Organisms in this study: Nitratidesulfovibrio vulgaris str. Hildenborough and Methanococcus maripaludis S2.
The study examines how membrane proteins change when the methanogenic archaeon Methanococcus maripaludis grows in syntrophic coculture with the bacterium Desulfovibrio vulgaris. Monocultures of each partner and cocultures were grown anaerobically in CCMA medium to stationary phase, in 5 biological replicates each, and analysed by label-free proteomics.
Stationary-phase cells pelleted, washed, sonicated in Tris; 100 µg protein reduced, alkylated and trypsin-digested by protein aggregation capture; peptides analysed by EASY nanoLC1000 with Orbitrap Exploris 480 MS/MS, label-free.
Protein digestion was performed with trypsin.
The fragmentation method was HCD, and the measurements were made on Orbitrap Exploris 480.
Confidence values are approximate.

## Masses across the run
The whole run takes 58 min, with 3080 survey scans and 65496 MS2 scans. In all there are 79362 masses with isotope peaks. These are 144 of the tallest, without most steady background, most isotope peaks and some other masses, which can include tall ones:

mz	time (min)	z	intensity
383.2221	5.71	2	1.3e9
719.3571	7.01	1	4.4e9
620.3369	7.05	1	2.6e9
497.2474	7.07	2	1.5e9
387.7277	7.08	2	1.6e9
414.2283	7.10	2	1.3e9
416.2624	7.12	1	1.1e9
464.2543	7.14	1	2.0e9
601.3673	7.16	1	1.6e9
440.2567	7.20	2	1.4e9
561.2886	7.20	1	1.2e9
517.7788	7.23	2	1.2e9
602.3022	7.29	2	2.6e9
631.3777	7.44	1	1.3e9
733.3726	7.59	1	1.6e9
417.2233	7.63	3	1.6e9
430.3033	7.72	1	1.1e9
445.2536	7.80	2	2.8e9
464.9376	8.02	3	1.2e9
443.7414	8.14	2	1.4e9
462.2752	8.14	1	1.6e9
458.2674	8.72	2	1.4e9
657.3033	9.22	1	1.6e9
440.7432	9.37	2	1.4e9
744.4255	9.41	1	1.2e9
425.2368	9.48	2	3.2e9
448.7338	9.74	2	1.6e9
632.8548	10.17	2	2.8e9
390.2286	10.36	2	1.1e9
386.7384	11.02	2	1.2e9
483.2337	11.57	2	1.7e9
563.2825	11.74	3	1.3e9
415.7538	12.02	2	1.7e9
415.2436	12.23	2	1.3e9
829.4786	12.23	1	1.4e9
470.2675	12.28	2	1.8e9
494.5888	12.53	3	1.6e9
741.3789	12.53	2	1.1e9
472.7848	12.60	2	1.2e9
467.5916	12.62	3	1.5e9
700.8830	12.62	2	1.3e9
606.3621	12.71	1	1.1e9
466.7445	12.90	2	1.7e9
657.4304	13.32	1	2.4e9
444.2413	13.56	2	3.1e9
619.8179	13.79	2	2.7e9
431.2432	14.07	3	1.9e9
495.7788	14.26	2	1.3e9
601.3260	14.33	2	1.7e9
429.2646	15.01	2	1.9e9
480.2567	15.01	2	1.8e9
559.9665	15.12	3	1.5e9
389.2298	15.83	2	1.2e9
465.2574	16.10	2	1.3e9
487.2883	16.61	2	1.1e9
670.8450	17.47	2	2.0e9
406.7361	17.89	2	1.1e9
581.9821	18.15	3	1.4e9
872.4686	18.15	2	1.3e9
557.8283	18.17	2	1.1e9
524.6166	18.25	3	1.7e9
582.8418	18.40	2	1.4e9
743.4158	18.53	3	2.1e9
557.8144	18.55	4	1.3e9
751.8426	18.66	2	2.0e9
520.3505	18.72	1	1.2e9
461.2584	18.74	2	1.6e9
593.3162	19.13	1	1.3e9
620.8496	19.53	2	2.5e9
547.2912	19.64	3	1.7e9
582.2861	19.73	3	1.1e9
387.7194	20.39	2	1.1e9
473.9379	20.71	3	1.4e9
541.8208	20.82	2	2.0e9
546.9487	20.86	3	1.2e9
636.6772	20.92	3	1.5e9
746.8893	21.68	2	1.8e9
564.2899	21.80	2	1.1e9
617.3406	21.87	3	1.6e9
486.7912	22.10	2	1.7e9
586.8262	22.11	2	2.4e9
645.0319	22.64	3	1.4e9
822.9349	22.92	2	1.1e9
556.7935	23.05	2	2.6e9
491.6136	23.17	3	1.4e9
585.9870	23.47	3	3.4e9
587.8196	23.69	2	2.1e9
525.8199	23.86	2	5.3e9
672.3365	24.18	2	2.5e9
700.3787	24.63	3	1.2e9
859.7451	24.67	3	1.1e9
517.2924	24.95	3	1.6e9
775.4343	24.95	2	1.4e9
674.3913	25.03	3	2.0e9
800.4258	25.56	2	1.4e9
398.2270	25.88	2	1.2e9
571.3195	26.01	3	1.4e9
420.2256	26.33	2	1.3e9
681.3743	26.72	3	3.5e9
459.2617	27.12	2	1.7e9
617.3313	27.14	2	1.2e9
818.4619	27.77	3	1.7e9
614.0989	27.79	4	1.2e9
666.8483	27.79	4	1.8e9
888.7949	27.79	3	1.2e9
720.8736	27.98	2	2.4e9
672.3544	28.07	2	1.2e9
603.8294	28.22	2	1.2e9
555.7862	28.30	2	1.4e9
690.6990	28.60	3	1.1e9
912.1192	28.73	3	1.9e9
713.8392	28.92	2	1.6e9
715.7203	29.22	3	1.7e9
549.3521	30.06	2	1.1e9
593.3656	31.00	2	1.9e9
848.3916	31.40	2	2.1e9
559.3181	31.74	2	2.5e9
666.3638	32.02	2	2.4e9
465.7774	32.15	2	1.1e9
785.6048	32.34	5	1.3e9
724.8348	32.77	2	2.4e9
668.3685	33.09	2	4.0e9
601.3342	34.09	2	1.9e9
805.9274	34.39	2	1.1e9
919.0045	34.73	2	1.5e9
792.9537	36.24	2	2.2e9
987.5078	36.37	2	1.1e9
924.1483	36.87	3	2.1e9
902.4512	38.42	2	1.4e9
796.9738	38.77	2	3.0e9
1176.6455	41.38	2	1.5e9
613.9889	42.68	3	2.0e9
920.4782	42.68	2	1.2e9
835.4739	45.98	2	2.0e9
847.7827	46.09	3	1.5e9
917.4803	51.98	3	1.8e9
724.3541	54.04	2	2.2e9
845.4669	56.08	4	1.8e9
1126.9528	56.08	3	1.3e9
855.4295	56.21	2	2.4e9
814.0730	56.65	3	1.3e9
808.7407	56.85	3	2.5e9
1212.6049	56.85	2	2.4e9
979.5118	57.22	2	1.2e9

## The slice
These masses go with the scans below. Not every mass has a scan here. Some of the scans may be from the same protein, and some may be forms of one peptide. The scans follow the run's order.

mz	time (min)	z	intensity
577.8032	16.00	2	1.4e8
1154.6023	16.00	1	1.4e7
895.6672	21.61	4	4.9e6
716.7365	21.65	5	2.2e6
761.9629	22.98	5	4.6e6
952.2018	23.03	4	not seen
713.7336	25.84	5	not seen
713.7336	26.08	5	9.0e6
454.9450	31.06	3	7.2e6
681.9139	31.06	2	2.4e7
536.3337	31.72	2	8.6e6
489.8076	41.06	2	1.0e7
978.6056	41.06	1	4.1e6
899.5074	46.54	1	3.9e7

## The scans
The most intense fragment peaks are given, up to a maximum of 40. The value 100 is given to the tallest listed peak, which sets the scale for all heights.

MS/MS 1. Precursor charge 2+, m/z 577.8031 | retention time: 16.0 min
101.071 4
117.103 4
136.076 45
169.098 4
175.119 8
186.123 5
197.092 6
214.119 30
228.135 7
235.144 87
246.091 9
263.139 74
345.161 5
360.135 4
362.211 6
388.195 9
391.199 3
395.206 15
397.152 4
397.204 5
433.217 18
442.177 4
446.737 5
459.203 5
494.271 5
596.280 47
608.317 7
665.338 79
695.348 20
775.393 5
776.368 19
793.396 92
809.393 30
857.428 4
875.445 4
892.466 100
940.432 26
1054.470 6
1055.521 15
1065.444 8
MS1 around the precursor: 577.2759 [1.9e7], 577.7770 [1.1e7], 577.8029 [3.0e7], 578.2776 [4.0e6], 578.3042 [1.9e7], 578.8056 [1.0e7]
Rank 1: VYVQGNVGYR (99%)
From: Glutamate synthase large subunit archaeal subunit 3 (MMP0082, Q6M136)
Fragment matches: 101.071 -> imm. Q | 136.076 -> imm. Y | 175.119 -> y1 | 228.135 -> VQ internal | 235.144 -> a2 | 263.139 -> b2 | 362.211 -> b3 | 391.199 -> YVQ internal | 395.206 -> y3 | 397.204 -> y7++ | 446.737 -> y8++ | 494.271 -> y4 | 608.317 -> y5 | 665.338 -> y6 | 776.368 -> y7-NH3 | 793.396 -> y7 | 875.445 -> y8-NH3 | 892.466 -> y8 | 1055.521 -> y9
Probable second peptide in the scan: VNMNVYSNGR [z=2] - 214.119 -> b2 | 345.161 -> b3 | 433.217 -> y4 | 459.203 -> b4 | 596.280 -> y5 | 695.348 -> y6 | 809.393 -> y7 | 940.432 -> y8 | 1054.470 -> y9

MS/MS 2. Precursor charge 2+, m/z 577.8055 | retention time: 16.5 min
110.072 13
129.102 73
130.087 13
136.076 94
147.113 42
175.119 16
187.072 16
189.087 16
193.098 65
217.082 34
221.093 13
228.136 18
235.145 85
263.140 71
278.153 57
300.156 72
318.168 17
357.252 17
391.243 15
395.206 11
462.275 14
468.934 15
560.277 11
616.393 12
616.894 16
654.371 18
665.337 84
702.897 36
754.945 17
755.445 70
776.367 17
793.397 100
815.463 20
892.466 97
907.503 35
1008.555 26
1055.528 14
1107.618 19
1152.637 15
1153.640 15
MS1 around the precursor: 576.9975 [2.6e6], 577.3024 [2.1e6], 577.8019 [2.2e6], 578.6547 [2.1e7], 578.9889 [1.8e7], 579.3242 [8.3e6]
The same precursor as scan 1. The peaks in common include scan 1's b2, y1, y3, y6, y7, y8 and y9.
Rank 1: VYVQGNVGYR (99%)
From: Glutamate synthase large subunit archaeal subunit 3 (MMP0082, Q6M136)
Fragment matches: 136.076 -> imm. Y | 175.119 -> y1 | 193.098 -> GY-CO internal | 221.093 -> GY internal | 228.136 -> VQ internal | 235.145 -> a2 | 263.140 -> b2 | 395.206 -> y3 | 665.337 -> y6 | 776.367 -> y7-NH3 | 793.397 -> y7 | 892.466 -> y8 | 1055.528 -> y9

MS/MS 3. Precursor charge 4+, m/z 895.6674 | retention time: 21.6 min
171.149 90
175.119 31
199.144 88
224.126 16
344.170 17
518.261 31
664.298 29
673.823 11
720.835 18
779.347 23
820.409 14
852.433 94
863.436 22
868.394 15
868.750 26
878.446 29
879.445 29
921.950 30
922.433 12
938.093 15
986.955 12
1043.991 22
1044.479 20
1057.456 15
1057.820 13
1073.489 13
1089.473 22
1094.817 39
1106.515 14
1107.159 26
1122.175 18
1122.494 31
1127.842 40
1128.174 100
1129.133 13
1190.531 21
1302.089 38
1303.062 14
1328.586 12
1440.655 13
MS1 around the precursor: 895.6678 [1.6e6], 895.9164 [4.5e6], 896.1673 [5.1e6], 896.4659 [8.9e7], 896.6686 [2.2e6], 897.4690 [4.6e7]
Rank 1: VVVNGNADHAPGNTM[Oxidation]DEGFVVIHGSSGDVTGHSMR (90%)
From: Glutamate synthase large subunit archaeal subunit 3 (MMP0082, Q6M136)
Fragment matches: 171.149 -> a2 | 175.119 -> y1 | 199.144 -> b2 | 664.298 -> y13++ | 673.823 -> b14++ | 720.835 -> y14++ | 868.394 -> y25+++ | 921.950 -> y18++ | 1043.991 -> y20++ | 1094.817 -> y32+++ | 1127.842 -> y33+++ | 1128.174 -> y33+++ 13C | 1190.531 -> y12 | 1302.089 -> y25++ | 1328.586 -> y26-H2O++ | 1440.655 -> y14

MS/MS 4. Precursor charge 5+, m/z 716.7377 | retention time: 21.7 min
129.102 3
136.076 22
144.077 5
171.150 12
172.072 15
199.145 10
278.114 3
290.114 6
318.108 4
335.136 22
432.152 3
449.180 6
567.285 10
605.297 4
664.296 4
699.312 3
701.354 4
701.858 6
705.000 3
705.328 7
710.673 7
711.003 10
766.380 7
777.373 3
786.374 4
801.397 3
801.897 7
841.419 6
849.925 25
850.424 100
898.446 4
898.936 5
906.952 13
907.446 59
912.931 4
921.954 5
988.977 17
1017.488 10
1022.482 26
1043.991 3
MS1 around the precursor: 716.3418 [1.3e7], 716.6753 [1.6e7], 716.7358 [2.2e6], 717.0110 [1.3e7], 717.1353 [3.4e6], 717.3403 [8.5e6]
The same neutral mass as scan 3, in a different charge state and at about the same time. The peaks in common include that scan's b2, y13++, y18++ and y20++.
Rank 1: VVVNGNADHAPGNTM[Oxidation]DEGFVVIHGSSGDVTGHSMR (60%)
From: Glutamate synthase large subunit archaeal subunit 3 (MMP0082, Q6M136), if the peptide is right
Fragment matches: 171.150 -> a2 | 199.145 -> b2 | 664.296 -> y13++ | 921.954 -> y18++ | 1017.488 -> b31+++ | 1043.991 -> y20++

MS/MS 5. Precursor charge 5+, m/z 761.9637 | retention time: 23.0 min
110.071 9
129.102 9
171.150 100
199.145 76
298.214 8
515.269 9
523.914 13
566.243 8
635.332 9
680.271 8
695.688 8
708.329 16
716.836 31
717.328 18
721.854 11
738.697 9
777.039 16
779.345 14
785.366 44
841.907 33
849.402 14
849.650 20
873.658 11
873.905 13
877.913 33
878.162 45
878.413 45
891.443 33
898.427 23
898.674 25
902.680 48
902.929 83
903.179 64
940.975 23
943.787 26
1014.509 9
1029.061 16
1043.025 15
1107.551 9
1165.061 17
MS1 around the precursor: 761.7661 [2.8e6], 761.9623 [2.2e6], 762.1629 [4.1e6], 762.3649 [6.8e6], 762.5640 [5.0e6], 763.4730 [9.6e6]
Rank 1: VVVNGNADHAPGNTMDEGFVVIHGSSGDVTGHSMRGGK (90%)
From: Glutamate synthase large subunit archaeal subunit 3 (MMP0082, Q6M136)
Fragment matches: 110.071 -> imm. H | 129.102 -> y1-H2O | 171.150 -> a2 | 199.145 -> b2 | 298.214 -> b3 | 515.269 -> y10++ | 523.914 -> y16+++ | 635.332 -> y6 | 695.688 -> y21+++ | 708.329 -> y15-NH3++ | 716.836 -> y15++ | 738.697 -> y22+++ | 777.039 -> y23+++ | 785.366 -> y16++ | 841.907 -> y17++ | 891.443 -> y18++ | 940.975 -> y19++ | 943.787 -> y28+++ | 1014.509 -> y20++ | 1043.025 -> y21++ | 1107.551 -> y22++ | 1165.061 -> y23++

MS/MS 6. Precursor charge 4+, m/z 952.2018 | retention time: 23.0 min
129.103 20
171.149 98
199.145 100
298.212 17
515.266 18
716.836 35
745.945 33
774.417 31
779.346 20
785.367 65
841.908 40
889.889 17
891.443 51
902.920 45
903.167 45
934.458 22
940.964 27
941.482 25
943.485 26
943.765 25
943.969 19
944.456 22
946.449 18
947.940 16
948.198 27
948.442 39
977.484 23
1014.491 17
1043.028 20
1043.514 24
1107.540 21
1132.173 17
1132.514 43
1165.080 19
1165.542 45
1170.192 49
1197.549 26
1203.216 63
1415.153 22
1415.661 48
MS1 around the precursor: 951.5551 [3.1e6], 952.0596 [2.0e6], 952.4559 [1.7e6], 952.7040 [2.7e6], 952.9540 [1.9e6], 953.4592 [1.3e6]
Same neutral mass as scan 5, at another charge and at about the same time. Shared peaks include scan 5's y16++, y17++, y18++, y19++, y20++, y21++, y22++ and y28+++.
Rank 1: VVVNGNADHAPGNTMDEGFVVIHGSSGDVTGHSMRGGK (90%)
From: Glutamate synthase large subunit archaeal subunit 3 (MMP0082, Q6M136)
Fragment matches: 129.103 -> y1-H2O | 171.149 -> a2 | 199.145 -> b2 | 298.212 -> b3 | 515.266 -> y10++ | 716.836 -> y15++ | 785.367 -> y16++ | 841.908 -> y17++ | 889.889 -> b18++ | 891.443 -> y18++ | 940.964 -> y19++ | 943.765 -> y28+++ | 947.940 -> p-NH3++++ | 948.198 -> p-NH3++++ 13C | 948.442 -> p-NH3++++ 13C2 | 977.484 -> b10 | 1014.491 -> y20++ | 1043.028 -> y21++ | 1107.540 -> y22++ | 1132.173 -> y34+++ | 1132.514 -> y34+++ 13C | 1170.192 -> y35+++ | 1203.216 -> y36+++ | 1415.153 -> y28++ | 1415.661 -> y15-NH3

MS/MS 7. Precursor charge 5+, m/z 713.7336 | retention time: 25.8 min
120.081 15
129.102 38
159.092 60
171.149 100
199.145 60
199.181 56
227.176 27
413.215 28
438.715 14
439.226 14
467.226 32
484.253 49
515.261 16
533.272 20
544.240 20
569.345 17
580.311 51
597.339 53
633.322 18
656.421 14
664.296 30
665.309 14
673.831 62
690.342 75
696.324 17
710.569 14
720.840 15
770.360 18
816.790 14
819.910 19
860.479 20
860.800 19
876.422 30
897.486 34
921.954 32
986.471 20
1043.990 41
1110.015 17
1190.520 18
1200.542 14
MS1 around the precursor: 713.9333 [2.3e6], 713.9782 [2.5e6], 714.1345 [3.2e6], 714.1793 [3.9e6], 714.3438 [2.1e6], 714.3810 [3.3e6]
Rank 1: VVVNGNADHAPGNTMDEGFVVIHGSSGDVTGHSMR isolated at M+1 (35%); else VVVN[Deamidated]GNADHAPGNTMDEGFVVIHGSSGDVTGHSMR (30%); else VVVNGNADHAPGN[Deamidated]TMDEGFVVIHGSSGDVTGHSMR (20%); else VVVNGN[Deamidated]ADHAPGNTMDEGFVVIHGSSGDVTGHSMR (5%)
From: Glutamate synthase large subunit archaeal subunit 3 (MMP0082, Q6M136)
Fragment matches (best match): 120.081 -> imm. F | 171.149 -> a2 | 199.145 -> b2 | 664.296 -> y13++ | 665.309 -> b14-NH3++ | 673.831 -> b14++ | 696.324 -> y20+++ | 720.840 -> y14++ | 819.910 -> y16++ | 921.954 -> y18++ | 986.471 -> y19++ | 1043.990 -> y20++ | 1190.520 -> y12

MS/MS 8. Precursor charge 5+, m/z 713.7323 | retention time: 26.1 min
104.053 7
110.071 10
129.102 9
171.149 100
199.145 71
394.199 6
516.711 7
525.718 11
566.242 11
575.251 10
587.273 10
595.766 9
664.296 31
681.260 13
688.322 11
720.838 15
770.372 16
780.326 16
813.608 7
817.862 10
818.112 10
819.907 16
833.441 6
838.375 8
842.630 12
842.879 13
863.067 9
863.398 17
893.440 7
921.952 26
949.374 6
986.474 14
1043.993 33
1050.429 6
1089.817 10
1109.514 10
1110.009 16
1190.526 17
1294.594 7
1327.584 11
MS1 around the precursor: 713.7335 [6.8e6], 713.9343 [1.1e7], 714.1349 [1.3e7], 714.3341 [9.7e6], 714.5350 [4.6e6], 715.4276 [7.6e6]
Rank 1: VVVNGNADHAPGN[Deamidated]TMDEGFVVIHGSSGDVTGHSMR (50%); else VVVN[Deamidated]GNADHAPGNTMDEGFVVIHGSSGDVTGHSMR (25%); else VVVNGNADHAPGNTMDEGFVVIHGSSGDVTGHSMR isolated at M+1 (5%)
From: Glutamate synthase large subunit archaeal subunit 3 (MMP0082, Q6M136), if the peptide is right
Fragment matches (best match): 104.053 -> imm. M | 110.071 -> imm. H | 171.149 -> a2 | 199.145 -> b2 | 394.199 -> y7++ | 587.273 -> y5 | 595.766 -> y12++ | 664.296 -> y13++ | 688.322 -> y6 | 720.838 -> y14++ | 770.372 -> y15++ | 819.907 -> y16++ | 863.398 -> y25+++ | 893.440 -> y17++ | 921.952 -> y18++ | 986.474 -> y19++ | 1043.993 -> y20++ | 1089.817 -> y32+++ | 1109.514 -> y21++ | 1110.009 -> y21++ 13C | 1190.526 -> y12 | 1294.594 -> y25++ | 1327.584 -> y13

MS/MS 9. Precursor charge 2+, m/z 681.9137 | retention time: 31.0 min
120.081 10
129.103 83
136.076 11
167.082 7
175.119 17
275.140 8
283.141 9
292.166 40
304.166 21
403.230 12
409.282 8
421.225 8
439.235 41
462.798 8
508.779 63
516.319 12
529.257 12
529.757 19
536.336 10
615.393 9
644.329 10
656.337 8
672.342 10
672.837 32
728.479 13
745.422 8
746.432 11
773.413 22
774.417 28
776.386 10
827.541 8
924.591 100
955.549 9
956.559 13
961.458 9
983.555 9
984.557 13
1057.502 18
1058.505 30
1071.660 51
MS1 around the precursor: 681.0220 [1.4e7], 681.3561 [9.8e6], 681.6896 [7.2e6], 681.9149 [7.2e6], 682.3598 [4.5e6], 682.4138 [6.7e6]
Rank 1: YKFPVLVIGGAAK (99%)
From: Glutamate synthase large subunit archaeal subunit 3 (MMP0082, Q6M136)
Fragment matches: 120.081 -> imm. F | 129.103 -> y1-H2O | 136.076 -> imm. Y | 275.140 -> b2-NH3 | 292.166 -> b2 | 403.230 -> y5 | 409.282 -> PVLV internal | 421.225 -> b3-H2O | 439.235 -> b3 | 462.798 -> y10++ | 516.319 -> y6 | 536.336 -> y11++ | 615.393 -> y7 | 728.479 -> y8 | 827.541 -> y9 | 924.591 -> y10 | 1071.660 -> y11
Probable second peptide in the scan: RVMWTVPLPGQMGFHQR [z=3] - 175.119 -> y1 | 644.329 -> y5 | 773.413 -> b6 | 983.555 -> b8 | 1057.502 -> y9

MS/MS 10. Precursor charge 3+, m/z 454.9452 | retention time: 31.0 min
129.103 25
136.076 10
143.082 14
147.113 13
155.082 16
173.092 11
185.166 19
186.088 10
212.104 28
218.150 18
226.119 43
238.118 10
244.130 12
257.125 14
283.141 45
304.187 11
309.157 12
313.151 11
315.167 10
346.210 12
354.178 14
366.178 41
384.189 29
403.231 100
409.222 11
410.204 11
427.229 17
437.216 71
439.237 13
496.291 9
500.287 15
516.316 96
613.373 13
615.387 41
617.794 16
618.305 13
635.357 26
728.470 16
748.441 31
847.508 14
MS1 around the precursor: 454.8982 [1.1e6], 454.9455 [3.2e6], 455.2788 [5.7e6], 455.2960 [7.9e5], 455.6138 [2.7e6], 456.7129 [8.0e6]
Same neutral mass as scan 9, in a different charge state and at about the same time. Recurring here: scan 9's b3, y5, y6, y7 and y8.
Rank 1: YKFPVLVIGGAAK (99%)
From: Glutamate synthase large subunit archaeal subunit 3 (MMP0082, Q6M136)
Fragment matches: 129.103 -> y1-H2O | 136.076 -> imm. Y | 143.082 -> AA internal | 147.113 -> y1 | 186.088 -> GGA internal | 218.150 -> y2 | 257.125 -> GGAA internal | 346.210 -> y4 | 403.231 -> y5 | 439.237 -> b3 | 516.316 -> y6 | 615.387 -> y7 | 635.357 -> b5 | 728.470 -> y8 | 748.441 -> b6 | 847.508 -> b7

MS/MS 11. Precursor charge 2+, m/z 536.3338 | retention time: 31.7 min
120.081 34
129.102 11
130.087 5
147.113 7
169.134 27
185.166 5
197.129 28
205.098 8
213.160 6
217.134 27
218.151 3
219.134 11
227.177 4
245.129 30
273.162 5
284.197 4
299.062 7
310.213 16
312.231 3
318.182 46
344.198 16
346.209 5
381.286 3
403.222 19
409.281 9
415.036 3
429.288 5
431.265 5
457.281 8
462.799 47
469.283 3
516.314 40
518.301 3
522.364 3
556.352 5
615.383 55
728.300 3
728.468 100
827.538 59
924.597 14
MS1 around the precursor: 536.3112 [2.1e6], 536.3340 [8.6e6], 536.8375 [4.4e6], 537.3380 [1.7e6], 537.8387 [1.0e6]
Relative to scan 9, this peptide measures about 291.16 Da lighter. Shared peaks include scan 9's y6, y7, y8, y9, y10 and y10++.
Rank 1: FPVLVIGGAAK (99%)
From: Glutamate synthase large subunit archaeal subunit 3 (MMP0082, Q6M136)
Fragment matches: 120.081 -> imm. F | 129.102 -> y1-H2O | 130.087 -> y1-NH3 | 147.113 -> y1 | 169.134 -> PV-CO internal | 185.166 -> VL-CO internal | 197.129 -> PV internal | 213.160 -> VL internal | 217.134 -> a2 | 218.151 -> y2 | 245.129 -> b2 | 310.213 -> PVL internal | 312.231 -> VLV internal | 344.198 -> b3 | 346.209 -> y4 | 409.281 -> PVLV internal | 429.288 -> a4 | 457.281 -> b4 | 462.799 -> y10++ | 516.314 -> y6 | 522.364 -> PVLVI internal | 556.352 -> b5 | 615.383 -> y7 | 728.468 -> y8 | 827.538 -> y9 | 924.597 -> y10

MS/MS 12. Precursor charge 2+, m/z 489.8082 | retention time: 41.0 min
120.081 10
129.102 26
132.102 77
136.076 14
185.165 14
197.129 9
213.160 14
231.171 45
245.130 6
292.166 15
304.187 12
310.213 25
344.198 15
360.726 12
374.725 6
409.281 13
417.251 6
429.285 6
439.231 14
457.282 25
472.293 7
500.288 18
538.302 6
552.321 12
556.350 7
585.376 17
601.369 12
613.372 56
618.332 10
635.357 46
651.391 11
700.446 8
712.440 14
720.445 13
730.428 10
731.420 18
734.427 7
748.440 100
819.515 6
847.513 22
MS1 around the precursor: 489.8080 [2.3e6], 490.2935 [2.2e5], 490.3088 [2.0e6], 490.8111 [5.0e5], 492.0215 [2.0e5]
Against scan 9, the neutral mass is about 384.21 Da lighter. The peaks in common include scan 9's b2 and b3. Moved by the same mass: scan 9's y6 to 132.102 (y1 here).
Rank 1: YKFPVLVI (98%)
From: Glutamate synthase large subunit archaeal subunit 3 (MMP0082, Q6M136)
Fragment matches: 120.081 -> imm. F | 132.102 -> y1 | 136.076 -> imm. Y | 197.129 -> PV internal | 213.160 -> y2-H2O | 231.171 -> y2 | 245.130 -> FP internal | 292.166 -> b2 | 310.213 -> PVL internal | 344.198 -> FPV internal | 374.725 -> b6++ | 409.281 -> PVLV internal | 439.231 -> b3 | 457.282 -> FPVL internal | 472.293 -> KFPV internal | 618.332 -> b5-NH3 | 635.357 -> b5 | 720.445 -> a6 | 730.428 -> b6-H2O | 731.420 -> b6-NH3 | 748.440 -> b6 | 819.515 -> a7 | 847.513 -> b7

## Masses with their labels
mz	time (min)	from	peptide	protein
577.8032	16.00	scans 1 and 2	VYVQGNVGYR	Glutamate synthase large subunit archaeal subunit 3 (Q6M136)
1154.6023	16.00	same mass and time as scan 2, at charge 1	VYVQGNVGYR	Glutamate synthase large subunit archaeal subunit 3 (Q6M136)
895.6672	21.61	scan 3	VVVNGNADHAPGNTM[Oxidation]DEGFVVIHGSSGDVTGHSMR	Glutamate synthase large subunit archaeal subunit 3 (Q6M136)
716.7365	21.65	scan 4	VVVNGNADHAPGNTM[Oxidation]DEGFVVIHGSSGDVTGHSMR (uncertain)	Glutamate synthase large subunit archaeal subunit 3 (Q6M136), if the peptide is right
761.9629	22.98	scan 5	VVVNGNADHAPGNTMDEGFVVIHGSSGDVTGHSMRGGK	Glutamate synthase large subunit archaeal subunit 3 (Q6M136)
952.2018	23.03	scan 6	VVVNGNADHAPGNTMDEGFVVIHGSSGDVTGHSMRGGK	Glutamate synthase large subunit archaeal subunit 3 (Q6M136)
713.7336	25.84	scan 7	VVVNGNADHAPGNTMDEGFVVIHGSSGDVTGHSMR isolated at M+1 (modification uncertain)	Glutamate synthase large subunit archaeal subunit 3 (Q6M136)
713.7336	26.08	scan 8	VVVNGNADHAPGN[Deamidated]TMDEGFVVIHGSSGDVTGHSMR (only a guess)	Glutamate synthase large subunit archaeal subunit 3 (Q6M136), if the peptide is right
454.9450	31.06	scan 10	YKFPVLVIGGAAK	Glutamate synthase large subunit archaeal subunit 3 (Q6M136)
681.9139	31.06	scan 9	YKFPVLVIGGAAK	Glutamate synthase large subunit archaeal subunit 3 (Q6M136)
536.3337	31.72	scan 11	FPVLVIGGAAK	Glutamate synthase large subunit archaeal subunit 3 (Q6M136)
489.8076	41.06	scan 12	YKFPVLVI	Glutamate synthase large subunit archaeal subunit 3 (Q6M136)
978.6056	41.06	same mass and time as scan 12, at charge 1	YKFPVLVI	Glutamate synthase large subunit archaeal subunit 3 (Q6M136)
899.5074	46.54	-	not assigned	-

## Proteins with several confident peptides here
- Scans 1, 2, 3, 5, 6, 7, 9, 10, 11 and 12: 6 peptides of Glutamate synthase large subunit archaeal subunit 3 (MMP0082, Q6M136). These scans cover residues 81-128 and 138-150 of its 263 residues. Scans 4 and 8 may belong here too.